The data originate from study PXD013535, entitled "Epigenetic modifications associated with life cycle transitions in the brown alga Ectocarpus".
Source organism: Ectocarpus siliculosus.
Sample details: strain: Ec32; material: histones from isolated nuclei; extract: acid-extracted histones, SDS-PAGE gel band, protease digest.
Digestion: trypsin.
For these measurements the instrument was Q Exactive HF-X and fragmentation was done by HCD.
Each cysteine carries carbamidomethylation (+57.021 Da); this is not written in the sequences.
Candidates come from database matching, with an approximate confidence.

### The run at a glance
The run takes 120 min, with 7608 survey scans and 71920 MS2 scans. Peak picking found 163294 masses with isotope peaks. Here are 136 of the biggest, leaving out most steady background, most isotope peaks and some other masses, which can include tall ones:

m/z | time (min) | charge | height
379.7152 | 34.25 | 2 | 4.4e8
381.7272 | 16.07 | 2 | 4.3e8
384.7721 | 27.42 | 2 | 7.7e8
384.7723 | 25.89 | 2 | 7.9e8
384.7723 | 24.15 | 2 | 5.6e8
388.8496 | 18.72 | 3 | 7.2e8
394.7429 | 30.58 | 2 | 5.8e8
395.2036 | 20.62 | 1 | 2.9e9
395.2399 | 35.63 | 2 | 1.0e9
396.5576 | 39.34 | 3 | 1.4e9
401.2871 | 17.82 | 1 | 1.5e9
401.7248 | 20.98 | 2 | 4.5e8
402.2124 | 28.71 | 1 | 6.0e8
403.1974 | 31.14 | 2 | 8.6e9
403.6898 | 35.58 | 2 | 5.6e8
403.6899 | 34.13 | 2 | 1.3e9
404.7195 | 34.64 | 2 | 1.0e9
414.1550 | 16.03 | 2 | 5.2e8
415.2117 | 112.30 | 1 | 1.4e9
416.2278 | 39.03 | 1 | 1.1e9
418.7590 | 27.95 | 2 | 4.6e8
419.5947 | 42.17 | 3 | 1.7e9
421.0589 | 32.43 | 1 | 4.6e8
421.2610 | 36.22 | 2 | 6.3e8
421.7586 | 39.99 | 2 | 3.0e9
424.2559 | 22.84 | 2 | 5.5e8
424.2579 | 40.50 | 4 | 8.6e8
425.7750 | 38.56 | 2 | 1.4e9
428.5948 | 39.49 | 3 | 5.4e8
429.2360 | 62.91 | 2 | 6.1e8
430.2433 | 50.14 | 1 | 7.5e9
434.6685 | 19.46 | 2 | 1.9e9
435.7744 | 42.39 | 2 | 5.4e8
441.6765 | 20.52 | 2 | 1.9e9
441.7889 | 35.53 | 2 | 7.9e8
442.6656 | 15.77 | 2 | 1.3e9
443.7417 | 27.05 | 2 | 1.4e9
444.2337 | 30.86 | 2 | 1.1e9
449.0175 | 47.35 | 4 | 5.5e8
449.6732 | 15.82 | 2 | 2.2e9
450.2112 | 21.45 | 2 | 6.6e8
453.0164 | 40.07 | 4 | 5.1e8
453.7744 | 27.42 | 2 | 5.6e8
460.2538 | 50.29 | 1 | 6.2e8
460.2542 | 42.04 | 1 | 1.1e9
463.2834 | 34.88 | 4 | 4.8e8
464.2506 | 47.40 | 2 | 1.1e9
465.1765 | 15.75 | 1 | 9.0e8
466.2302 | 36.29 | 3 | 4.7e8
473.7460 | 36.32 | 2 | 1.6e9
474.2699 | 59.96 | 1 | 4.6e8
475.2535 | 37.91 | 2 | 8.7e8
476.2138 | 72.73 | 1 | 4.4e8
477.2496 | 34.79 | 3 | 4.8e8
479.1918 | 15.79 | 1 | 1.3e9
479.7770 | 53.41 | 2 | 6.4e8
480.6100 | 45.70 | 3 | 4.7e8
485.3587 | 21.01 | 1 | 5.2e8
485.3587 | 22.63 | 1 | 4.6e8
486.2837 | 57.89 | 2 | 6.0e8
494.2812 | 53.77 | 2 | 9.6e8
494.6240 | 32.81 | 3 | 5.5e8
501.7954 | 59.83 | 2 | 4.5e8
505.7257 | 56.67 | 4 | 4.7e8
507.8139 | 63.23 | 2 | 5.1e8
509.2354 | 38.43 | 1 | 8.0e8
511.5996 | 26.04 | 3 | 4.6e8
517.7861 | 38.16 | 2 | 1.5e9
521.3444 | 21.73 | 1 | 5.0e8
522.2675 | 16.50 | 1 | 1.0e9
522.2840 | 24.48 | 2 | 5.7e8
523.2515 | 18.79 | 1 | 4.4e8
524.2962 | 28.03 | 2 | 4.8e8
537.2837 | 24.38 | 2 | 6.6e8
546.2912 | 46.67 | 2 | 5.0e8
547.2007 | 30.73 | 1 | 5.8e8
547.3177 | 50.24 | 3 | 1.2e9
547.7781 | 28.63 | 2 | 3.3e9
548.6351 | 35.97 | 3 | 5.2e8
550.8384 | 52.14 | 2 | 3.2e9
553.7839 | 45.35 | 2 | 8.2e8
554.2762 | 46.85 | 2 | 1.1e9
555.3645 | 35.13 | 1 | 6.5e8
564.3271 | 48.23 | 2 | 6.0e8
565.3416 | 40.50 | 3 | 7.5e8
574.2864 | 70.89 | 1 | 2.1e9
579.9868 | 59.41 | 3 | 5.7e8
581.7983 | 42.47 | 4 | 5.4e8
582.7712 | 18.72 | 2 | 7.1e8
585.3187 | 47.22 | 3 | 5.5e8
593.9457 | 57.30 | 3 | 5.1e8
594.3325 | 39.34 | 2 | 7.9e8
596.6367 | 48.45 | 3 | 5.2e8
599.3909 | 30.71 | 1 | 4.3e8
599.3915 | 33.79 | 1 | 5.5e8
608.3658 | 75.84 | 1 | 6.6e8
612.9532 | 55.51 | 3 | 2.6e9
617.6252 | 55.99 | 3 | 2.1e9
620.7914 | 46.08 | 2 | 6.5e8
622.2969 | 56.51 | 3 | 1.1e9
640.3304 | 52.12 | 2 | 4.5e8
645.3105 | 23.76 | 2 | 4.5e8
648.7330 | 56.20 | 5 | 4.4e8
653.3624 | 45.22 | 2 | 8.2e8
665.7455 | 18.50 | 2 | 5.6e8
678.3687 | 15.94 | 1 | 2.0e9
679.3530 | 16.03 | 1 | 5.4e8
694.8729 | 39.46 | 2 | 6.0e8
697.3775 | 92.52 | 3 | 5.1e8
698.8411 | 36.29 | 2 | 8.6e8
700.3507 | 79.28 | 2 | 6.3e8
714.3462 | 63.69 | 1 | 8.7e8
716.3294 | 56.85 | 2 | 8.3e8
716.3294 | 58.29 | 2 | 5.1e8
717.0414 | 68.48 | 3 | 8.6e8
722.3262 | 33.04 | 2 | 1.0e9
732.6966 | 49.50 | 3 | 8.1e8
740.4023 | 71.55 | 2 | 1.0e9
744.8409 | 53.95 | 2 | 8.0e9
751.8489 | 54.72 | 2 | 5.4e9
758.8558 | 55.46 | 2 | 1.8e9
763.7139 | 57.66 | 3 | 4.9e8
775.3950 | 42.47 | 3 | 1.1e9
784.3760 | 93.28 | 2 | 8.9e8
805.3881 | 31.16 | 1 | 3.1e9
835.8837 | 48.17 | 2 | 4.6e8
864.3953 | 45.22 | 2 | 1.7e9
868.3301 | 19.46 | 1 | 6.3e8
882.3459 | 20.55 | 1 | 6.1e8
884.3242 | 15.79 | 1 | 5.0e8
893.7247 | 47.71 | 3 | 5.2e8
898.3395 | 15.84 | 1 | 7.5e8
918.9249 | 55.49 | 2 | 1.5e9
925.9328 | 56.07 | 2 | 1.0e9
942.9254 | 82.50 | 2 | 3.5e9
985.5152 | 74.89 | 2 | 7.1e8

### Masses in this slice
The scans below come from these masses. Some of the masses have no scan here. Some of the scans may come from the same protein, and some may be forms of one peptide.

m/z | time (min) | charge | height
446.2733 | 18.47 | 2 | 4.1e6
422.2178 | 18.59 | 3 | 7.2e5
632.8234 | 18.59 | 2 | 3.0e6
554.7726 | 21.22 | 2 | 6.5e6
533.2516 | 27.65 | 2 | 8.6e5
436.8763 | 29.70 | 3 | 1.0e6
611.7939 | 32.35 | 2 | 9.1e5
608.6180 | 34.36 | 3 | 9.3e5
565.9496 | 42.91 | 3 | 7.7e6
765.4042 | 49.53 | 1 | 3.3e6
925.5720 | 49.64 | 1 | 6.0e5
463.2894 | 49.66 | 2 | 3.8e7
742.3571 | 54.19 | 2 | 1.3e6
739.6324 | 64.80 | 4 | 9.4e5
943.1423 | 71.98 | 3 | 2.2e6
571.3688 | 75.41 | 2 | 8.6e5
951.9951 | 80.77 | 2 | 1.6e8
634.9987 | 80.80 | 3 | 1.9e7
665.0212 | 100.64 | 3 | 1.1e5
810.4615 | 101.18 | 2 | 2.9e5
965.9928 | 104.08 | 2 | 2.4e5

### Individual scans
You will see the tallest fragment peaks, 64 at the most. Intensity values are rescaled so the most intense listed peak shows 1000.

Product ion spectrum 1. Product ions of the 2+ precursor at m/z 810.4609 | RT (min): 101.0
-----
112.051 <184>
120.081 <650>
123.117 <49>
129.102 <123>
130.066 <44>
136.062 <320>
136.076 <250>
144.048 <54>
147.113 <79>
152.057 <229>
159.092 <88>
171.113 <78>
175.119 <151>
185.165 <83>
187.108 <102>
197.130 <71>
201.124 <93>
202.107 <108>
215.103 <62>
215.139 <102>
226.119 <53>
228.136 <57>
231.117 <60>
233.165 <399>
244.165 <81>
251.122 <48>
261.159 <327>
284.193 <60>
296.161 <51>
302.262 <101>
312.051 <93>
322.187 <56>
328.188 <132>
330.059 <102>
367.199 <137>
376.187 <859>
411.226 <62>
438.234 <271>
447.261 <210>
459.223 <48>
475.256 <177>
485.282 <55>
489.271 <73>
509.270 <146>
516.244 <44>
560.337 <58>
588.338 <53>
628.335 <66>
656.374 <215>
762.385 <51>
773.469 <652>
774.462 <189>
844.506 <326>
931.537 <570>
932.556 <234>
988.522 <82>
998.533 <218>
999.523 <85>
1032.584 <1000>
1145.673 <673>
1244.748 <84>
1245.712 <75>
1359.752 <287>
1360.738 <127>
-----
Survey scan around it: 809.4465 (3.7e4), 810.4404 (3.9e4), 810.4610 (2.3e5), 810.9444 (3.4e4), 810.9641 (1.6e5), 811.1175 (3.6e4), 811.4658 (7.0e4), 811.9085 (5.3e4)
Ion assignments: 120.081 [immonium F]; 175.119 [y1]; 187.108 [int(DV-CO)]; 197.130 [int(LT-H2O)]; 215.103 [int(DV)]; 215.139 [int(LT)]; 226.119 [int(PQ)]; 233.165 [a2]; 261.159 [b2]; 322.187 [y2]; 328.188 [int(LDV)]; 376.187 [b3]; 447.261 [a4]; 475.256 [b4]; 588.338 [b5]; 773.469 [y6]; 844.506 [y7]; 931.537 [y8]; 1032.584 [y9]; 1145.673 [y10]; 1244.748 [y11]; 1359.752 [y12]
Sequence: FLDVLTSAPQLLFR
How sure: near certain
Source protein: GST N-terminal domain-containing protein (Esi_0262_0037, D7FU12)

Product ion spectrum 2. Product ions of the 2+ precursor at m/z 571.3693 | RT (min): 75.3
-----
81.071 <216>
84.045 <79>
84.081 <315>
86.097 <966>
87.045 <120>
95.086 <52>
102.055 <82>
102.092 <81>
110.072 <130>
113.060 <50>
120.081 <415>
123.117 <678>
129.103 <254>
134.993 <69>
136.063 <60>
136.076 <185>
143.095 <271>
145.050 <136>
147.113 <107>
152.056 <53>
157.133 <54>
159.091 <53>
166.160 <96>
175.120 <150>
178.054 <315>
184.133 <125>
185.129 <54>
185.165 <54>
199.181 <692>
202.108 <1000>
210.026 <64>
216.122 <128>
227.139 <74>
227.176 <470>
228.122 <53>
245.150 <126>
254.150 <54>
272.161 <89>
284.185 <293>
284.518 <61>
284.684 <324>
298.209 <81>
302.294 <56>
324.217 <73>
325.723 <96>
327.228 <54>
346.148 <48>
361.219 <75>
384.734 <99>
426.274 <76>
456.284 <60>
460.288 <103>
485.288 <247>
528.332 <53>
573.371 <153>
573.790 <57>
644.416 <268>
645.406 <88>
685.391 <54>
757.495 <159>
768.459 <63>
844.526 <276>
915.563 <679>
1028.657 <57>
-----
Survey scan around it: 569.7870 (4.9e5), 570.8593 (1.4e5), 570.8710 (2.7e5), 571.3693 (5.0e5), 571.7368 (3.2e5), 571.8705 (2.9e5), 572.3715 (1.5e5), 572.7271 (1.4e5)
Ion assignments: 86.097 [immonium L/I]; 175.120 [y1]; 199.181 [a2]; 227.176 [b2]; 254.150 [int(LAS-H2O)]; 272.161 [int(LAS)]; 298.209 [b3]; 361.219 [y3]; 460.288 [y4]; 573.371 [y5]; 644.416 [y6]; 757.495 [y7]; 844.526 [y8]; 915.563 [y9]; 1028.657 [y10]
Sequence: LLASLALVVSR
How sure: near certain
Source protein: Small ribosomal subunit protein bS20c (rps20, D1J786)

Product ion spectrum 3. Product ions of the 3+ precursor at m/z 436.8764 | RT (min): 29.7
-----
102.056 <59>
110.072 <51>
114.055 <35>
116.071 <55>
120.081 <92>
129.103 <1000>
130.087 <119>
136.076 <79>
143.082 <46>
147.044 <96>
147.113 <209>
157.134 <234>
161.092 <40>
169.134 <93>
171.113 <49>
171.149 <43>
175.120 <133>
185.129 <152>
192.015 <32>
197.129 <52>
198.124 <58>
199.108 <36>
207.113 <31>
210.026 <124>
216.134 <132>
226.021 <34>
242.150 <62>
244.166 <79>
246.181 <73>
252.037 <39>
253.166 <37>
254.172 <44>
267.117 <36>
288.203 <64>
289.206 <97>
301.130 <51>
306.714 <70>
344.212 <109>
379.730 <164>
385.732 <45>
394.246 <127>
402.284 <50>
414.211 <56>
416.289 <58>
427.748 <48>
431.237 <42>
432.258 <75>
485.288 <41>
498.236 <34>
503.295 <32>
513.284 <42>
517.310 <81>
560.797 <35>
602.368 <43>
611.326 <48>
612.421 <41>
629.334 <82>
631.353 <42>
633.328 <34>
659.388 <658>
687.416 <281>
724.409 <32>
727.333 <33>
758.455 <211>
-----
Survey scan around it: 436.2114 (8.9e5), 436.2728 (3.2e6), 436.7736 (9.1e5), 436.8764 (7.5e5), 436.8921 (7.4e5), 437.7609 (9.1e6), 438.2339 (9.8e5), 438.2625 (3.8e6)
Ion assignments: none made
Sequence: no peptide assigned

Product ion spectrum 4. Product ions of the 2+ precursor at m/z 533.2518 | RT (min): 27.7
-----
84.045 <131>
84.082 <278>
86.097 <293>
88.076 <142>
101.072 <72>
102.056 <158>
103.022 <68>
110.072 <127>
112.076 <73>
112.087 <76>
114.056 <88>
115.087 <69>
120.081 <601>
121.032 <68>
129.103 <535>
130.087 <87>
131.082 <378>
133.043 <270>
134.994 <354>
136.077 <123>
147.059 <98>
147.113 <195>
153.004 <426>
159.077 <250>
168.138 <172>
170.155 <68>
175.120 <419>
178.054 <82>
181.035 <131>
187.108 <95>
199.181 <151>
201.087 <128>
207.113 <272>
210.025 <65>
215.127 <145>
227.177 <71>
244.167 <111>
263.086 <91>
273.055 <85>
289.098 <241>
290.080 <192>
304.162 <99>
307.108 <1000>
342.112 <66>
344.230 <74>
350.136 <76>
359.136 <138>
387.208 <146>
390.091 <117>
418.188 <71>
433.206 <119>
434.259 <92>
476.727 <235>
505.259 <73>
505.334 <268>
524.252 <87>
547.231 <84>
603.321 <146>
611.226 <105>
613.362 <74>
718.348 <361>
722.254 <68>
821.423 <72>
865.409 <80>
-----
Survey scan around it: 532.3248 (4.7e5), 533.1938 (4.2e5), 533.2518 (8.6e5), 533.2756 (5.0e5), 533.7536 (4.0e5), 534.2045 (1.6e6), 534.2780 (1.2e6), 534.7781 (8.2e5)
Ion assignments: 84.045 [immonium E-H2O]; 84.082 [immonium K-NH3]; 102.056 [immonium E]; 112.087 [immonium R-NH3]; 114.056 [b1]; 120.081 [immonium F]; 129.103 [y1-H2O]; 130.087 [y1-NH3]; 147.113 [y1]; 201.087 [b2]; 433.206 [y7^2]; 476.727 [y8^2]; 524.252 [p-H2O^2]; 603.321 [y5]; 718.348 [y6]; 865.409 [y7]
Sequence: [Acetyl]-ASFDENGRK
How sure: near certain
Source protein: Cytokinin riboside 5'-monophosphate phosphoribohydrolase (Esi_0244_0020, D7FT30)

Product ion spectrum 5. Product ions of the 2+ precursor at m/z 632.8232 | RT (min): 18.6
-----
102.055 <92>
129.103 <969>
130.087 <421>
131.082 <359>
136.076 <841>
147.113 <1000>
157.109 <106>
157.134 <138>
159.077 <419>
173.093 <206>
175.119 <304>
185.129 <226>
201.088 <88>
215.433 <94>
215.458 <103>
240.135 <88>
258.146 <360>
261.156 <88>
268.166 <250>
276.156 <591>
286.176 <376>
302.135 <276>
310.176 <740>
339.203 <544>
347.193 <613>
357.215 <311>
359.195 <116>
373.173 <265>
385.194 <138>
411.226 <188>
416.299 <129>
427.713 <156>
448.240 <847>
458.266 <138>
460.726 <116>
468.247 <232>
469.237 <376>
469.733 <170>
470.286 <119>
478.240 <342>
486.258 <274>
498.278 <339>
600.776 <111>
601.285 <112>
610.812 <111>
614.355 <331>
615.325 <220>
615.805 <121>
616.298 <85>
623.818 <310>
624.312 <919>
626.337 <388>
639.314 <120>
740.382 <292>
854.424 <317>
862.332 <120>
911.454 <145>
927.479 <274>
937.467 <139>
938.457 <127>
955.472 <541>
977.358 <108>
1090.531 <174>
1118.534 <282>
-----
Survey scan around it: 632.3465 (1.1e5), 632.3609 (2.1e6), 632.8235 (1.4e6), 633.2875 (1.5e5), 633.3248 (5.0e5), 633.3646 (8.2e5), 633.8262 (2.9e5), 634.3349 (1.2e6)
Ion assignments: 129.103 [y1-H2O]; 130.087 [y1-NH3]; 136.076 [immonium Y]; 147.113 [y1]; 310.176 [y2]; 385.194 [b3]; 411.226 [y3]; 427.713 [b7^2]; 469.237 [b8-H2O^2]; 470.286 [a4]; 478.240 [b8^2]; 498.278 [b4]; 623.818 [p-H2O^2]; 624.312 [p-NH3^2]; 626.337 [b5]; 639.314 [y5]; 740.382 [b6]; 854.424 [b7]; 927.479 [a8]; 937.467 [b8-H2O]; 955.472 [b8]; 1090.531 [y9-H2O]; 1118.534 [b9]
Sequence: RNNIQNNTYK
How sure: near certain
Source protein: Small ribosomal subunit protein bS20c (rps20, D1J786)

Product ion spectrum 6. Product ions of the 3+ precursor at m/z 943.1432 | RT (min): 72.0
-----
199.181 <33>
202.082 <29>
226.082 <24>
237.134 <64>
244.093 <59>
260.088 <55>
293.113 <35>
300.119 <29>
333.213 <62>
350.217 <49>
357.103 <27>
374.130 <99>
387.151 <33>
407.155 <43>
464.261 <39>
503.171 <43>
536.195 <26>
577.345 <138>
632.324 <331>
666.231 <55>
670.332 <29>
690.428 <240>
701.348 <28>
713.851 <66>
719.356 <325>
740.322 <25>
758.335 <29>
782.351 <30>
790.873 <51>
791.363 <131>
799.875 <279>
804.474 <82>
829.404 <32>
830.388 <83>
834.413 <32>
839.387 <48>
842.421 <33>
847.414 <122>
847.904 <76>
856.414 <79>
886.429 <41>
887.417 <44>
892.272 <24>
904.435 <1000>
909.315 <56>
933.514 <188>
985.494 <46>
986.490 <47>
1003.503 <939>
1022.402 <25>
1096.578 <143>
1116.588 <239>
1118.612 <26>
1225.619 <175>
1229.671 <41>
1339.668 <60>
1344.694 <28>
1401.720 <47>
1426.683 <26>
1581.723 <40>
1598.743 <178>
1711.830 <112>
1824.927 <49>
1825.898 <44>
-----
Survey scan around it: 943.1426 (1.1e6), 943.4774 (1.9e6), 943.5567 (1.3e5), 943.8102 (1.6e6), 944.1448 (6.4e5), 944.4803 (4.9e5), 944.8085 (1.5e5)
Ion assignments: 202.082 [int(NS)]; 226.082 [int(NE-H2O)]; 237.134 [b2]; 244.093 [int(NE)]; 260.088 [int(SGD)]; 293.113 [int(EY)]; 300.119 [int(PSD)]; 333.213 [y3]; 350.217 [b3]; 374.130 [int(NSGD)]; 387.151 [int(SPSD)]; 407.155 [int(NEY)]; 464.261 [b4]; 536.195 [int(NEYE)]; 577.345 [b5]; 632.324 [y6]; 670.332 [b11^2]; 690.428 [b6]; 701.348 [y7-H2O]; 713.851 [b12^2]; 719.356 [y7]; 790.873 [b14-H2O^2]; 791.363 [b14-NH3^2]; 799.875 [b14^2]; 804.474 [b7]; 829.404 [y8-H2O]; 830.388 [y8-NH3]; 847.414 [y8]; 847.904 [b15-NH3^2]; 856.414 [b15^2]; 886.429 [y9-H2O]; 887.417 [y9-NH3]; 904.435 [y9]; 933.514 [b8]; 985.494 [y10-H2O]; 986.490 [y10-H2O iso1]; 1003.503 [y10]; 1096.578 [b9]; 1116.588 [y11]; 1225.619 [b10]; 1229.671 [y12]; 1339.668 [b11]; 1344.694 [y13]; 1401.720 [y14]; 1426.683 [b12]; 1581.723 [b14-NH3]; 1598.743 [b14]; 1711.830 [b15]
Sequence: VHLNLINEYENSGDLIVGQSPSDSVK
How sure: near certain
Source protein: Small ribosomal subunit protein bS20c (rps20, D1J786)

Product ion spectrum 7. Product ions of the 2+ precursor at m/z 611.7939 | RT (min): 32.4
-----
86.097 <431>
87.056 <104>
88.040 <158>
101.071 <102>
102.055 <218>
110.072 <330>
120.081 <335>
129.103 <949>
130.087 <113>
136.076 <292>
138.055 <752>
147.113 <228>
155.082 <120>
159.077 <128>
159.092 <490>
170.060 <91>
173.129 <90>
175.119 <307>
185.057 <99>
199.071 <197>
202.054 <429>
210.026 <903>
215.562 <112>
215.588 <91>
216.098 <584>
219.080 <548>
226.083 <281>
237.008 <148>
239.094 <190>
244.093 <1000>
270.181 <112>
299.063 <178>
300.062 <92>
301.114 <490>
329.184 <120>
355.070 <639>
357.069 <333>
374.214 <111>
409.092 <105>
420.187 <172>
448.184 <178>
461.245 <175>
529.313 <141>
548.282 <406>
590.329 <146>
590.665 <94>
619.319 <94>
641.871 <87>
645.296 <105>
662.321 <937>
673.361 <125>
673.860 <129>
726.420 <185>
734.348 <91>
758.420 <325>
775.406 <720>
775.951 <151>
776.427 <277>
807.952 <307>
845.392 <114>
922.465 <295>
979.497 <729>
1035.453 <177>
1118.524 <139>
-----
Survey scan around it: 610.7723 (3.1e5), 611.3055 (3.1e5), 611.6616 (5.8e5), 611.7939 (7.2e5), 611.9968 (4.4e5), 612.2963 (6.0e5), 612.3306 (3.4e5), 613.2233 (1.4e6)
Ion assignments: 86.097 [immonium L/I]; 87.056 [a1]; 101.071 [immonium Q]; 102.055 [immonium E]; 120.081 [immonium F]; 175.119 [y1]; 216.098 [a2]; 226.083 [b2-H2O]; 244.093 [b2]; 301.114 [b3]; 374.214 [y3]; 420.187 [a4]; 448.184 [b4]; 461.245 [y4]; 548.282 [y5]; 645.296 [y6-NH3]; 662.321 [y6]; 775.406 [y7]; 922.465 [y8]; 979.497 [y9]
Sequence: NEGFINSSQAR
How sure: near certain
Source protein: Cytokinin riboside 5'-monophosphate phosphoribohydrolase (Esi_0244_0020, D7FT30)

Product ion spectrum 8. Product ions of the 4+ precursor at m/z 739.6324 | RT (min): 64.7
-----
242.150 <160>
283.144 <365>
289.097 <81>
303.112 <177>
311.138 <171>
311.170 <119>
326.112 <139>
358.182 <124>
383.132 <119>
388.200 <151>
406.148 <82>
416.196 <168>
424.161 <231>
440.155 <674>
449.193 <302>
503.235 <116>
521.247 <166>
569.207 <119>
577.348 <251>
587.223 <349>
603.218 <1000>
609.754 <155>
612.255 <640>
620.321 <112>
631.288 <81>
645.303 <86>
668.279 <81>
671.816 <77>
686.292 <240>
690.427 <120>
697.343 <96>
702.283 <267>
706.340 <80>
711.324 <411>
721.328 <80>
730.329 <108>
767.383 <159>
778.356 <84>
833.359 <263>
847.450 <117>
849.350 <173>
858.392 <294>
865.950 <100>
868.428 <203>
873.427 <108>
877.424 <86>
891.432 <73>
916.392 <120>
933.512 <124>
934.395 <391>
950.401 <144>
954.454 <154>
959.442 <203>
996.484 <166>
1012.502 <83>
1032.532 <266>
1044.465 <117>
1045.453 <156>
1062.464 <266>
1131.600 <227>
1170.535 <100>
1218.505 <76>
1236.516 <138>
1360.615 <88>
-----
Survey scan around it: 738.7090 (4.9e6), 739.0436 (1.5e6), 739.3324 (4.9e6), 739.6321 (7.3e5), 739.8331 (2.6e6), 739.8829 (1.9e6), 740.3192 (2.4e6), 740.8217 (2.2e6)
Against scan 6, this peptide measures about 128.09 Da heavier. Shared peaks include that scan's b5, b6 and b8. Moved by the same mass: that scan's y7 to 847.450 (y8 here), y9 to 1032.532 (y10 here), y10 to 1131.600 (y11 here).
Ion assignments: 577.348 [b5]; 690.427 [b6]; 847.450 [y8]; 865.950 [y17^2]; 933.512 [b8]; 1032.532 [y10]; 1131.600 [y11]
Sequence: VHLNLINEYENSGDLIVGQSPSDSVKK
How sure: very likely
Source protein: Small ribosomal subunit protein bS20c (rps20, D1J786)

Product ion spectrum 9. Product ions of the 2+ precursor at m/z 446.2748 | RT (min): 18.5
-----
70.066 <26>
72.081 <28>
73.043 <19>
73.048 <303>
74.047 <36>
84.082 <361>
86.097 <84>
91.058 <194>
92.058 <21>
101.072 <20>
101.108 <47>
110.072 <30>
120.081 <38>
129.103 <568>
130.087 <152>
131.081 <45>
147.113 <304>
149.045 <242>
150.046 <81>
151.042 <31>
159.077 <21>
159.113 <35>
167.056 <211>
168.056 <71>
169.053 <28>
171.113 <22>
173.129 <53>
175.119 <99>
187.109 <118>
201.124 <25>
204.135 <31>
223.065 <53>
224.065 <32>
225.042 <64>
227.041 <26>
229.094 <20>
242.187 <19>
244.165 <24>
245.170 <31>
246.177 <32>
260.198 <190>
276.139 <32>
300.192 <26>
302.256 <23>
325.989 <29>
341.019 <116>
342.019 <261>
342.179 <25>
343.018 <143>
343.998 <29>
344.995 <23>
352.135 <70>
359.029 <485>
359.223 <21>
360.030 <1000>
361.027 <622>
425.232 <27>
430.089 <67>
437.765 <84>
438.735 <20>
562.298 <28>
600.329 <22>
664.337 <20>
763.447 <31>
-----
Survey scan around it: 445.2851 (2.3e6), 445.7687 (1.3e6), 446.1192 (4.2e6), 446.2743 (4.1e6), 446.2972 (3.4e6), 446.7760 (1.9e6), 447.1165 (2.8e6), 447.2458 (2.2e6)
Ion assignments: none made
Sequence: unassigned

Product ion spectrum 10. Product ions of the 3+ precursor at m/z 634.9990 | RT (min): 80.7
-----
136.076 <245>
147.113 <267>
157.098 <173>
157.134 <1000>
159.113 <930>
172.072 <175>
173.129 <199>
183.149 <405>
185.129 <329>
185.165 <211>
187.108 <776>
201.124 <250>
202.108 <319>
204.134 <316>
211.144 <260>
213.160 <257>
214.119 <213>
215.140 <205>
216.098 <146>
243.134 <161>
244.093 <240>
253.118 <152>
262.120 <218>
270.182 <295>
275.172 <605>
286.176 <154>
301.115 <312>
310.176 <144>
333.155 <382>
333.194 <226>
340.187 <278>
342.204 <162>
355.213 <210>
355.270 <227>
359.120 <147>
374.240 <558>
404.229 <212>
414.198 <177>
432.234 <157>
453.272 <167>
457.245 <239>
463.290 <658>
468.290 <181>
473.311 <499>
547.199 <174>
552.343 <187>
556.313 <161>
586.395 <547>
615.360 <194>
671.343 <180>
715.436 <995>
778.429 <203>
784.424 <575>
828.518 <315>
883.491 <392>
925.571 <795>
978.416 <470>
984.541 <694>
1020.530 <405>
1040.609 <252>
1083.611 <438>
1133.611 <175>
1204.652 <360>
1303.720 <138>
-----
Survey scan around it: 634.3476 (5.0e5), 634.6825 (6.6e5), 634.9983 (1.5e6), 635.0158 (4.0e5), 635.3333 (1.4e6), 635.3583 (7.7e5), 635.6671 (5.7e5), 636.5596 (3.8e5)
Ion assignments: 147.113 [y1]; 157.098 [b2]; 187.108 [y2-NH3]; 204.134 [y2]; 214.119 [b3]; 262.120 [int(GGF)]; 270.182 [int(VVA)]; 275.172 [y3]; 333.155 [int(GGFA)]; 340.187 [int(PLE)]; 342.204 [int(EIV)]; 359.120 [int(NED)]; 374.240 [y4]; 453.272 [int(PLEI)]; 463.290 [y9^2]; 473.311 [y5]; 552.343 [int(PLEIV)]; 586.395 [y6]; 715.436 [y7]; 828.518 [y8]; 925.571 [y9]; 978.416 [b10]; 1040.609 [y10]
Sequence: VGGFASTNEDPLEIVVAGK
How sure: near certain
Source protein: Uncharacterized protein (Esi_0016_0047, D7FLI3)
Probable second peptide in the scan: SVVTVIDVFYK/2 at m/z 635.36, with 286.176 [b3]; 310.176 [y2]; 457.245 [y3]; 556.313 [y4]; 671.343 [y5]; 784.424 [y6]; 883.491 [y7]; 984.541 [y8]; 1083.611 [y9]

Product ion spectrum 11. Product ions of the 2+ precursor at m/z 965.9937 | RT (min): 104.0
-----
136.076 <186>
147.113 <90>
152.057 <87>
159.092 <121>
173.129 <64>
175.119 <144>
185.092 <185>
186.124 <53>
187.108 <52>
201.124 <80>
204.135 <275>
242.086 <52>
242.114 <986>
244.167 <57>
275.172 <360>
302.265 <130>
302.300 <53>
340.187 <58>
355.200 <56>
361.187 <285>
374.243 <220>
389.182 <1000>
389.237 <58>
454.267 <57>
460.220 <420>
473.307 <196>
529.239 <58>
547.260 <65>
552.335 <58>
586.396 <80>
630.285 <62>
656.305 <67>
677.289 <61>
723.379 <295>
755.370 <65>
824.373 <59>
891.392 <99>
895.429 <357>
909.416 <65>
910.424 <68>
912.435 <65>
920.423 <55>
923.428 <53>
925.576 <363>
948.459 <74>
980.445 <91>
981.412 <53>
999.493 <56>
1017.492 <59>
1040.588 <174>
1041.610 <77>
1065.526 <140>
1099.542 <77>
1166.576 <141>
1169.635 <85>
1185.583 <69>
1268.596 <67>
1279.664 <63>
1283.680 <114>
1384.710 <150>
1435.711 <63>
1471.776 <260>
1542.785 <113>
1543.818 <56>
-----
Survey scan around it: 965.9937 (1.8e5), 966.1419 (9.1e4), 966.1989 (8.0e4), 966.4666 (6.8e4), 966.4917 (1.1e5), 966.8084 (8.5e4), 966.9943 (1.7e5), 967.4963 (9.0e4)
Relative to scan 10, the neutral mass is about 28.00 Da heavier. Shared peaks include that scan's y1, y2, y3, y4, y5, y6, y9 and y10. Moved by the same mass: that scan's b2 to 185.092, b3 to 242.114.
Ion assignments: 147.113 [y1]; 185.092 [b2]; 186.124 [y2-H2O]; 187.108 [y2-NH3]; 204.135 [y2]; 242.114 [b3]; 275.172 [y3]; 340.187 [int(PLE)]; 361.187 [a4]; 374.243 [y4]; 389.182 [b4]; 460.220 [b5]; 473.307 [y5]; 529.239 [b6-H2O]; 547.260 [b6]; 586.396 [y6]; 630.285 [b7-H2O]; 891.392 [b9]; 925.576 [y9]; 1040.588 [y10]; 1169.635 [y11]; 1283.680 [y12]; 1384.710 [y13]; 1471.776 [y14]; 1542.785 [y15]
Sequence: [Formyl]-VGGFASTNEDPLEIVVAGK
How sure: very likely
Source protein: Uncharacterized protein (Esi_0016_0047, D7FLI3)

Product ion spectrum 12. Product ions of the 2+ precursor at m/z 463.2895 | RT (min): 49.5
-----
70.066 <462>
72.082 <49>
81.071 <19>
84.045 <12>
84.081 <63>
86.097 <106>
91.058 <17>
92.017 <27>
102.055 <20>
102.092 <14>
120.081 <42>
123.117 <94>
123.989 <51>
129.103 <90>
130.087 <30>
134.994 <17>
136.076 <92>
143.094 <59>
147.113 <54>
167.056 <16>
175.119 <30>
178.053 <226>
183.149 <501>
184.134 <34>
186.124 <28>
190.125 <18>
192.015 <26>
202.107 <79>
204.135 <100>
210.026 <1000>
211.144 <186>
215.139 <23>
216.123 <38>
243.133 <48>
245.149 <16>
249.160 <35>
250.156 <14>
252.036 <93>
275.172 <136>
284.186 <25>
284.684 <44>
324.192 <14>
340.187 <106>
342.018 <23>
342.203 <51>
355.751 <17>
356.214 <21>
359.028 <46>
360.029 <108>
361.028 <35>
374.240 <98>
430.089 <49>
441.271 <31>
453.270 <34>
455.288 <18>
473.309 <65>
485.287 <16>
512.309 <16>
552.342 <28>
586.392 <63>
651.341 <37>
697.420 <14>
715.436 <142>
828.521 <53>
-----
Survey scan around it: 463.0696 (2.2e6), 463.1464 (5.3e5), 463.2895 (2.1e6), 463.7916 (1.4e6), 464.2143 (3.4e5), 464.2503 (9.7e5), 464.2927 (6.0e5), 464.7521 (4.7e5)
Compared with scan 10, the neutral mass is about 977.41 Da lighter. Shared peaks include scan 10's y1, y2, y3, y4, y5, y6, y7 and y8.
Ion assignments: 70.066 [immonium P]; 72.082 [immonium V]; 84.045 [immonium E-H2O]; 84.081 [immonium K-NH3]; 86.097 [immonium L/I]; 102.055 [immonium E]; 129.103 [y1-H2O]; 130.087 [y1-NH3]; 147.113 [y1]; 183.149 [a2]; 186.124 [y2-H2O]; 204.135 [y2]; 211.144 [b2]; 215.139 [int(LE-CO)]; 243.133 [int(LE)]; 275.172 [y3]; 324.192 [int(EIV-H2O)]; 340.187 [b3]; 342.203 [int(EIV)]; 374.240 [y4]; 441.271 [int(EIVV)]; 453.270 [b4]; 455.288 [int(LEIV)]; 473.309 [y5]; 552.342 [b5]; 586.392 [y6]; 697.420 [y7-H2O]; 715.436 [y7]; 828.521 [y8]
Sequence: PLEIVVAGK
How sure: near certain
Source protein: Uncharacterized protein (Esi_0016_0047, D7FLI3)

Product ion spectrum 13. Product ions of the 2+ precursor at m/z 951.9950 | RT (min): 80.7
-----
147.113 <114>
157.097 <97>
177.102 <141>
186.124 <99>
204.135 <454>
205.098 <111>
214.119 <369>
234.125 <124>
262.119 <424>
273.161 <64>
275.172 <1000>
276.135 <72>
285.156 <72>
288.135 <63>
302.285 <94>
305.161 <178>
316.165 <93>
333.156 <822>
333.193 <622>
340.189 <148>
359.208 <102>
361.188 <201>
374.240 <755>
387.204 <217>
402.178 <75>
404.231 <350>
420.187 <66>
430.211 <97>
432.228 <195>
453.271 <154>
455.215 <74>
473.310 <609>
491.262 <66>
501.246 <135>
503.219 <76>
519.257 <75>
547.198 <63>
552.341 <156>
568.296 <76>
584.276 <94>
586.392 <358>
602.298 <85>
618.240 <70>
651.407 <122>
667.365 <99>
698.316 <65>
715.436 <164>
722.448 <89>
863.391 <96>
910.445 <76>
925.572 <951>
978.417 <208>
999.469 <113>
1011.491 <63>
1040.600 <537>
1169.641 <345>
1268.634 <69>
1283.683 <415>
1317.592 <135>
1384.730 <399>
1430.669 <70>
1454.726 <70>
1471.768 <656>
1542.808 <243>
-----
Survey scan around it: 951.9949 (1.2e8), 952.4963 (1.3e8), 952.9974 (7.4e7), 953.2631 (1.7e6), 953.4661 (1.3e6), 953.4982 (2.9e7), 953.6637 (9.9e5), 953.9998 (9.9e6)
The same neutral mass as scan 10, in a different charge state and at about the same time. The peaks in common include that scan's y2, y3, y4, y5, y6, y7, y9 and y10.
Ion assignments: 147.113 [y1]; 157.097 [b2]; 177.102 [int(GF-CO)]; 186.124 [a3]; 204.135 [y2]; 205.098 [int(GF)]; 214.119 [b3]; 262.119 [int(GGF)]; 275.172 [y3]; 276.135 [int(GFA)]; 333.156 [int(GGFA)]; 333.193 [a4]; 340.189 [int(PLE)]; 361.188 [b4]; 374.240 [y4]; 404.231 [a5]; 432.228 [b5]; 453.271 [int(PLEI)]; 455.215 [int(EDPL)]; 473.310 [y5]; 491.262 [a6]; 501.246 [b6-H2O]; 519.257 [b6]; 552.341 [int(PLEIV)]; 586.392 [y6]; 602.298 [b7-H2O]; 651.407 [int(PLEIVV)]; 715.436 [y7]; 863.391 [b9]; 925.572 [y9]; 978.417 [b10]; 1040.600 [y10]; 1169.641 [y11]; 1283.683 [y12]; 1317.592 [b13]; 1384.730 [y13]; 1471.768 [y14]; 1542.808 [y15]
Sequence: VGGFASTNEDPLEIVVAGK
How sure: near certain
Source protein: Uncharacterized protein (Esi_0016_0047, D7FLI3)

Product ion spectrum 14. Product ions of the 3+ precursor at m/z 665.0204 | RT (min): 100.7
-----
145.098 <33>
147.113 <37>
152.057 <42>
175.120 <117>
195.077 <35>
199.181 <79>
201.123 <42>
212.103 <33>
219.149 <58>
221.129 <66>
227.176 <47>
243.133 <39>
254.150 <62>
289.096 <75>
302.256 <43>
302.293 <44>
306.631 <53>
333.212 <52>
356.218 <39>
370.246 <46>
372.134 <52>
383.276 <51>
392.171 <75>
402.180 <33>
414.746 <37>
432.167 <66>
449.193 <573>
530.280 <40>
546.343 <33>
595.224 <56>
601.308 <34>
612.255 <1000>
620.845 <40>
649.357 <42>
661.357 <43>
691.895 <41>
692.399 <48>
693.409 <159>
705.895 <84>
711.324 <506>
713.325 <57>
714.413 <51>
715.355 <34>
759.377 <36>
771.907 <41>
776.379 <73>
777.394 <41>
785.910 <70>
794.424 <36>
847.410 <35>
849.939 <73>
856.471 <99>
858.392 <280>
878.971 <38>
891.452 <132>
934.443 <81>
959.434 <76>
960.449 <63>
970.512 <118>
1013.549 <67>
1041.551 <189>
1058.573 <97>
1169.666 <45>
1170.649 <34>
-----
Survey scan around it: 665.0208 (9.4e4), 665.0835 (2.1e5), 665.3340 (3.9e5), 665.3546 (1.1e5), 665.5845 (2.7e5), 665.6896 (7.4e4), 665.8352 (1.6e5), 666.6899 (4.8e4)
Ion assignments: 145.098 [a2]; 147.113 [y1]; 254.150 [b3-H2O]; 661.357 [y6]; 776.379 [y7]; 847.410 [y8]; 934.443 [y9]
Sequence: ATVIELLATFSADSAEVQK
How sure: very likely
Source protein: Aminopeptidase (Esi_0366_0009, D7FZE5)

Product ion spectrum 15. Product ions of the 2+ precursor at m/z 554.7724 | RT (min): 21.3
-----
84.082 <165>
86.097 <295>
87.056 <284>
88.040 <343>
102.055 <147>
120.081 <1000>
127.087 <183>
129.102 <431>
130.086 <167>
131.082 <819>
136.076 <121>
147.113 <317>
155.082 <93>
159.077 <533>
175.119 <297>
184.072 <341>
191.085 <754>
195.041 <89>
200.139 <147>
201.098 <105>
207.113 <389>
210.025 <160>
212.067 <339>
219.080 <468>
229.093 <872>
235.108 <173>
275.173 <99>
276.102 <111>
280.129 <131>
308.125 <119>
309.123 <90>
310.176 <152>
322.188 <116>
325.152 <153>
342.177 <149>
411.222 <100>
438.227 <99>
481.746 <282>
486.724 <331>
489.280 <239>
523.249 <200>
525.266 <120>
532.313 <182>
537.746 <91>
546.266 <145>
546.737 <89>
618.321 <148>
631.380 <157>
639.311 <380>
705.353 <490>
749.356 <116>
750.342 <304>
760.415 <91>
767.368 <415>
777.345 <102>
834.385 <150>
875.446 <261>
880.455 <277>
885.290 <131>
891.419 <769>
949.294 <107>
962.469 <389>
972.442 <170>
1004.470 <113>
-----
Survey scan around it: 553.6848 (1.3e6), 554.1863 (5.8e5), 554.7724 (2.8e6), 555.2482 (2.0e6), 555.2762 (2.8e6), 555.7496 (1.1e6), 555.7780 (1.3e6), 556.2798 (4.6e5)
Relative to scan 5, the neutral mass is about 156.10 Da lighter. Recurring here: that scan's y1, y2, y3 and y5. Moved by the same mass: scan 5's b3 to 229.093 (b2 here), b4 to 342.177 (b3 here).
Ion assignments: 84.082 [immonium K-NH3]; 86.097 [immonium L/I]; 87.056 [a1]; 129.102 [y1-H2O]; 130.086 [y1-NH3]; 136.076 [immonium Y]; 147.113 [y1]; 201.098 [a2]; 212.067 [b2-NH3]; 229.093 [b2]; 310.176 [y2]; 325.152 [b3-NH3]; 342.177 [b3]; 411.222 [y3]; 525.266 [y4]; 639.311 [y5]; 749.356 [y6-H2O]; 750.342 [y6-NH3]; 767.368 [y6]; 880.455 [y7]
Sequence: NNIQNNTYK
How sure: near certain
Source protein: Small ribosomal subunit protein bS20c (rps20, D1J786)

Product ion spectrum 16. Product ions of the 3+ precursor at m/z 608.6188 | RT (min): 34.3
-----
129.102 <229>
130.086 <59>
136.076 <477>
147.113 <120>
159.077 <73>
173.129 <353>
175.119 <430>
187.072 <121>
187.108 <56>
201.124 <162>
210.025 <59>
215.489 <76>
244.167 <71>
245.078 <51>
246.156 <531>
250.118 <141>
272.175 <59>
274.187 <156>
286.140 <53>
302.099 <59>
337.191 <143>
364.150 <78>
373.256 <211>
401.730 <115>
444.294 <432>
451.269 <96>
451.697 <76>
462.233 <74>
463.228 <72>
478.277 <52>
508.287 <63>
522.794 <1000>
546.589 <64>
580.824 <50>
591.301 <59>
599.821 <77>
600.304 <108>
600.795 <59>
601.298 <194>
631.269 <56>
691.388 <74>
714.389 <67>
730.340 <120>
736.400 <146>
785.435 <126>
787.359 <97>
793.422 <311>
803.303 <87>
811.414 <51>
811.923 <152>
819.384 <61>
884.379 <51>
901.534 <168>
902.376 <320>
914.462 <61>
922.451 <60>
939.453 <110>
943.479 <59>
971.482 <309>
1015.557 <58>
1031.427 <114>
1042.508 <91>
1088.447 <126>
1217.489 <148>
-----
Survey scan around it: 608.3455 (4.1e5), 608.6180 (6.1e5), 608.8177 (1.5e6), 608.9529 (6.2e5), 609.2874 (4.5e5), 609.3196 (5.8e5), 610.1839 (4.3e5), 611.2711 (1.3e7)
Ion assignments: 136.076 [immonium Y]; 175.119 [y1]; 187.108 [b2]; 274.187 [y2]; 302.099 [int(EGD)]; 364.150 [int(EYA)]; 373.256 [y3]; 444.294 [y4]; 451.697 [b8^2]; 546.589 [y14^3]; 601.298 [b5]; 730.340 [b6]; 736.400 [y6]; 787.359 [b7]; 793.422 [y7]; 819.384 [y14^2]; 884.379 [b8-H2O]; 902.376 [b8]; 1031.427 [b9]; 1088.447 [b10]; 1217.489 [b11]
Sequence: VSREEEGDEGEYAVVR
How sure: near certain
Source protein: GST N-terminal domain-containing protein (Esi_0262_0037, D7FU12)

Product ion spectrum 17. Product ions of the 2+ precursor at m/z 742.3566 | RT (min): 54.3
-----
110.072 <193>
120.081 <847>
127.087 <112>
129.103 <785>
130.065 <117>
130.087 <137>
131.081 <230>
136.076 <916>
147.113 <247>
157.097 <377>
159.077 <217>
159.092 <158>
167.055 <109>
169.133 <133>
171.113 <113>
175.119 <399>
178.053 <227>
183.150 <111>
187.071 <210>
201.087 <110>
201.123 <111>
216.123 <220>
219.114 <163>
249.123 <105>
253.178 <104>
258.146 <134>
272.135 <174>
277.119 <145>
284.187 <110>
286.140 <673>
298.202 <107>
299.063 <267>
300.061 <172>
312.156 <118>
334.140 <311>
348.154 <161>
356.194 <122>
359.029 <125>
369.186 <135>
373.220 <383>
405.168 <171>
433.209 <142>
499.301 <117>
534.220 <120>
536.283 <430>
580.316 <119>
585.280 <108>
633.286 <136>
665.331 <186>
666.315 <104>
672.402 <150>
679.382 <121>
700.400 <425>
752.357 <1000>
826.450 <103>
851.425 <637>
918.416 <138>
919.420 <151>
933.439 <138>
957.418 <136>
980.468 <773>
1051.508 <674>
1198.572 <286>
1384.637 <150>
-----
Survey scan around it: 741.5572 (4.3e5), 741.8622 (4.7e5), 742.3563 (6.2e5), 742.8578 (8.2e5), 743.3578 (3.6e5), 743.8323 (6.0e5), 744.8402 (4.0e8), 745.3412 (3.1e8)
Ion assignments: 120.081 [immonium F]; 129.103 [a2]; 136.076 [immonium Y]; 157.097 [b2]; 159.077 [int(GE-CO)]; 175.119 [y1]; 187.071 [int(GE)]; 201.087 [int(AE)]; 219.114 [int(FA)]; 249.123 [int(EF-CO)]; 258.146 [a3]; 277.119 [int(EF)]; 286.140 [b3]; 334.140 [int(GEF)]; 348.154 [int(EFA)]; 356.194 [y3-NH3]; 373.220 [y3]; 433.209 [b4]; 536.283 [y4]; 633.286 [b6]; 665.331 [y5]; 752.357 [y6]; 851.425 [y7]; 980.468 [y8]; 1051.508 [y9]; 1198.572 [y10]; 1384.637 [y12]
Sequence: VGEFAEVSEYPTR
How sure: near certain
Source protein: Aspartokinase (AK1, D7FXQ9)

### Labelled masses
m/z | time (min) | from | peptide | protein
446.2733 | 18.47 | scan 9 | not assigned | -
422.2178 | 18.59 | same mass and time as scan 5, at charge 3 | RNNIQNNTYK | rps20
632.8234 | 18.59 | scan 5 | RNNIQNNTYK | rps20
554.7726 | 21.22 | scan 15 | NNIQNNTYK | rps20
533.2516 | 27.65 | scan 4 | [Acetyl]-ASFDENGRK | Cytokinin riboside 5'-monophosphate phosphoribohydrolase (D7FT30)
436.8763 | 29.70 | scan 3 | not assigned | -
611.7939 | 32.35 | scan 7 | NEGFINSSQAR | Cytokinin riboside 5'-monophosphate phosphoribohydrolase (D7FT30)
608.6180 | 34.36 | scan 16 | VSREEEGDEGEYAVVR | GST N-terminal domain-containing protein (D7FU12)
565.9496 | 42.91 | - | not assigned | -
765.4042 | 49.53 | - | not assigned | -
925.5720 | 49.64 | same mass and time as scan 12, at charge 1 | PLEIVVAGK | Uncharacterized protein (D7FLI3)
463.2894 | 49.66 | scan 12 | PLEIVVAGK | Uncharacterized protein (D7FLI3)
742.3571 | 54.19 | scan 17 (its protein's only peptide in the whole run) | VGEFAEVSEYPTR | AK1 (rests on one peptide)
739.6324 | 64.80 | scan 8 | VHLNLINEYENSGDLIVGQSPSDSVKK | rps20
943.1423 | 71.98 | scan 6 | VHLNLINEYENSGDLIVGQSPSDSVK | rps20
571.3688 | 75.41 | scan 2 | LLASLALVVSR | rps20
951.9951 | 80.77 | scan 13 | VGGFASTNEDPLEIVVAGK | Uncharacterized protein (D7FLI3)
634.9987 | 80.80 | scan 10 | VGGFASTNEDPLEIVVAGK | Uncharacterized protein (D7FLI3)
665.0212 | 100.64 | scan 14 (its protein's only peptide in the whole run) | ATVIELLATFSADSAEVQK | Aminopeptidase (D7FZE5) (rests on one peptide)
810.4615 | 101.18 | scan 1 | FLDVLTSAPQLLFR | GST N-terminal domain-containing protein (D7FU12)
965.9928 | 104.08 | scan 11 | [Formyl]-VGGFASTNEDPLEIVVAGK | Uncharacterized protein (D7FLI3)

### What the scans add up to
- Scans 1 and 16: 2 peptides of GST N-terminal domain-containing protein (Esi_0262_0037, D7FU12). These scans cover residues 62-75 and 89-104 of its 322 residues.
- Scans 2, 5, 6, 8 and 15: 5 peptides of Small ribosomal subunit protein bS20c (rps20, D1J786). These scans cover residues 16-25, 34-60 and 62-72 of its 102 residues.
- Scans 4 and 7: 2 peptides of Cytokinin riboside 5'-monophosphate phosphoribohydrolase (Esi_0244_0020, D7FT30). These scans cover residues 2-10 and 20-30 of its 215 residues.
- Scans 10, 11, 12 and 13: 2 peptides of Uncharacterized protein (Esi_0016_0047, D7FLI3). These scans cover residues 28-46 of its 60 residues.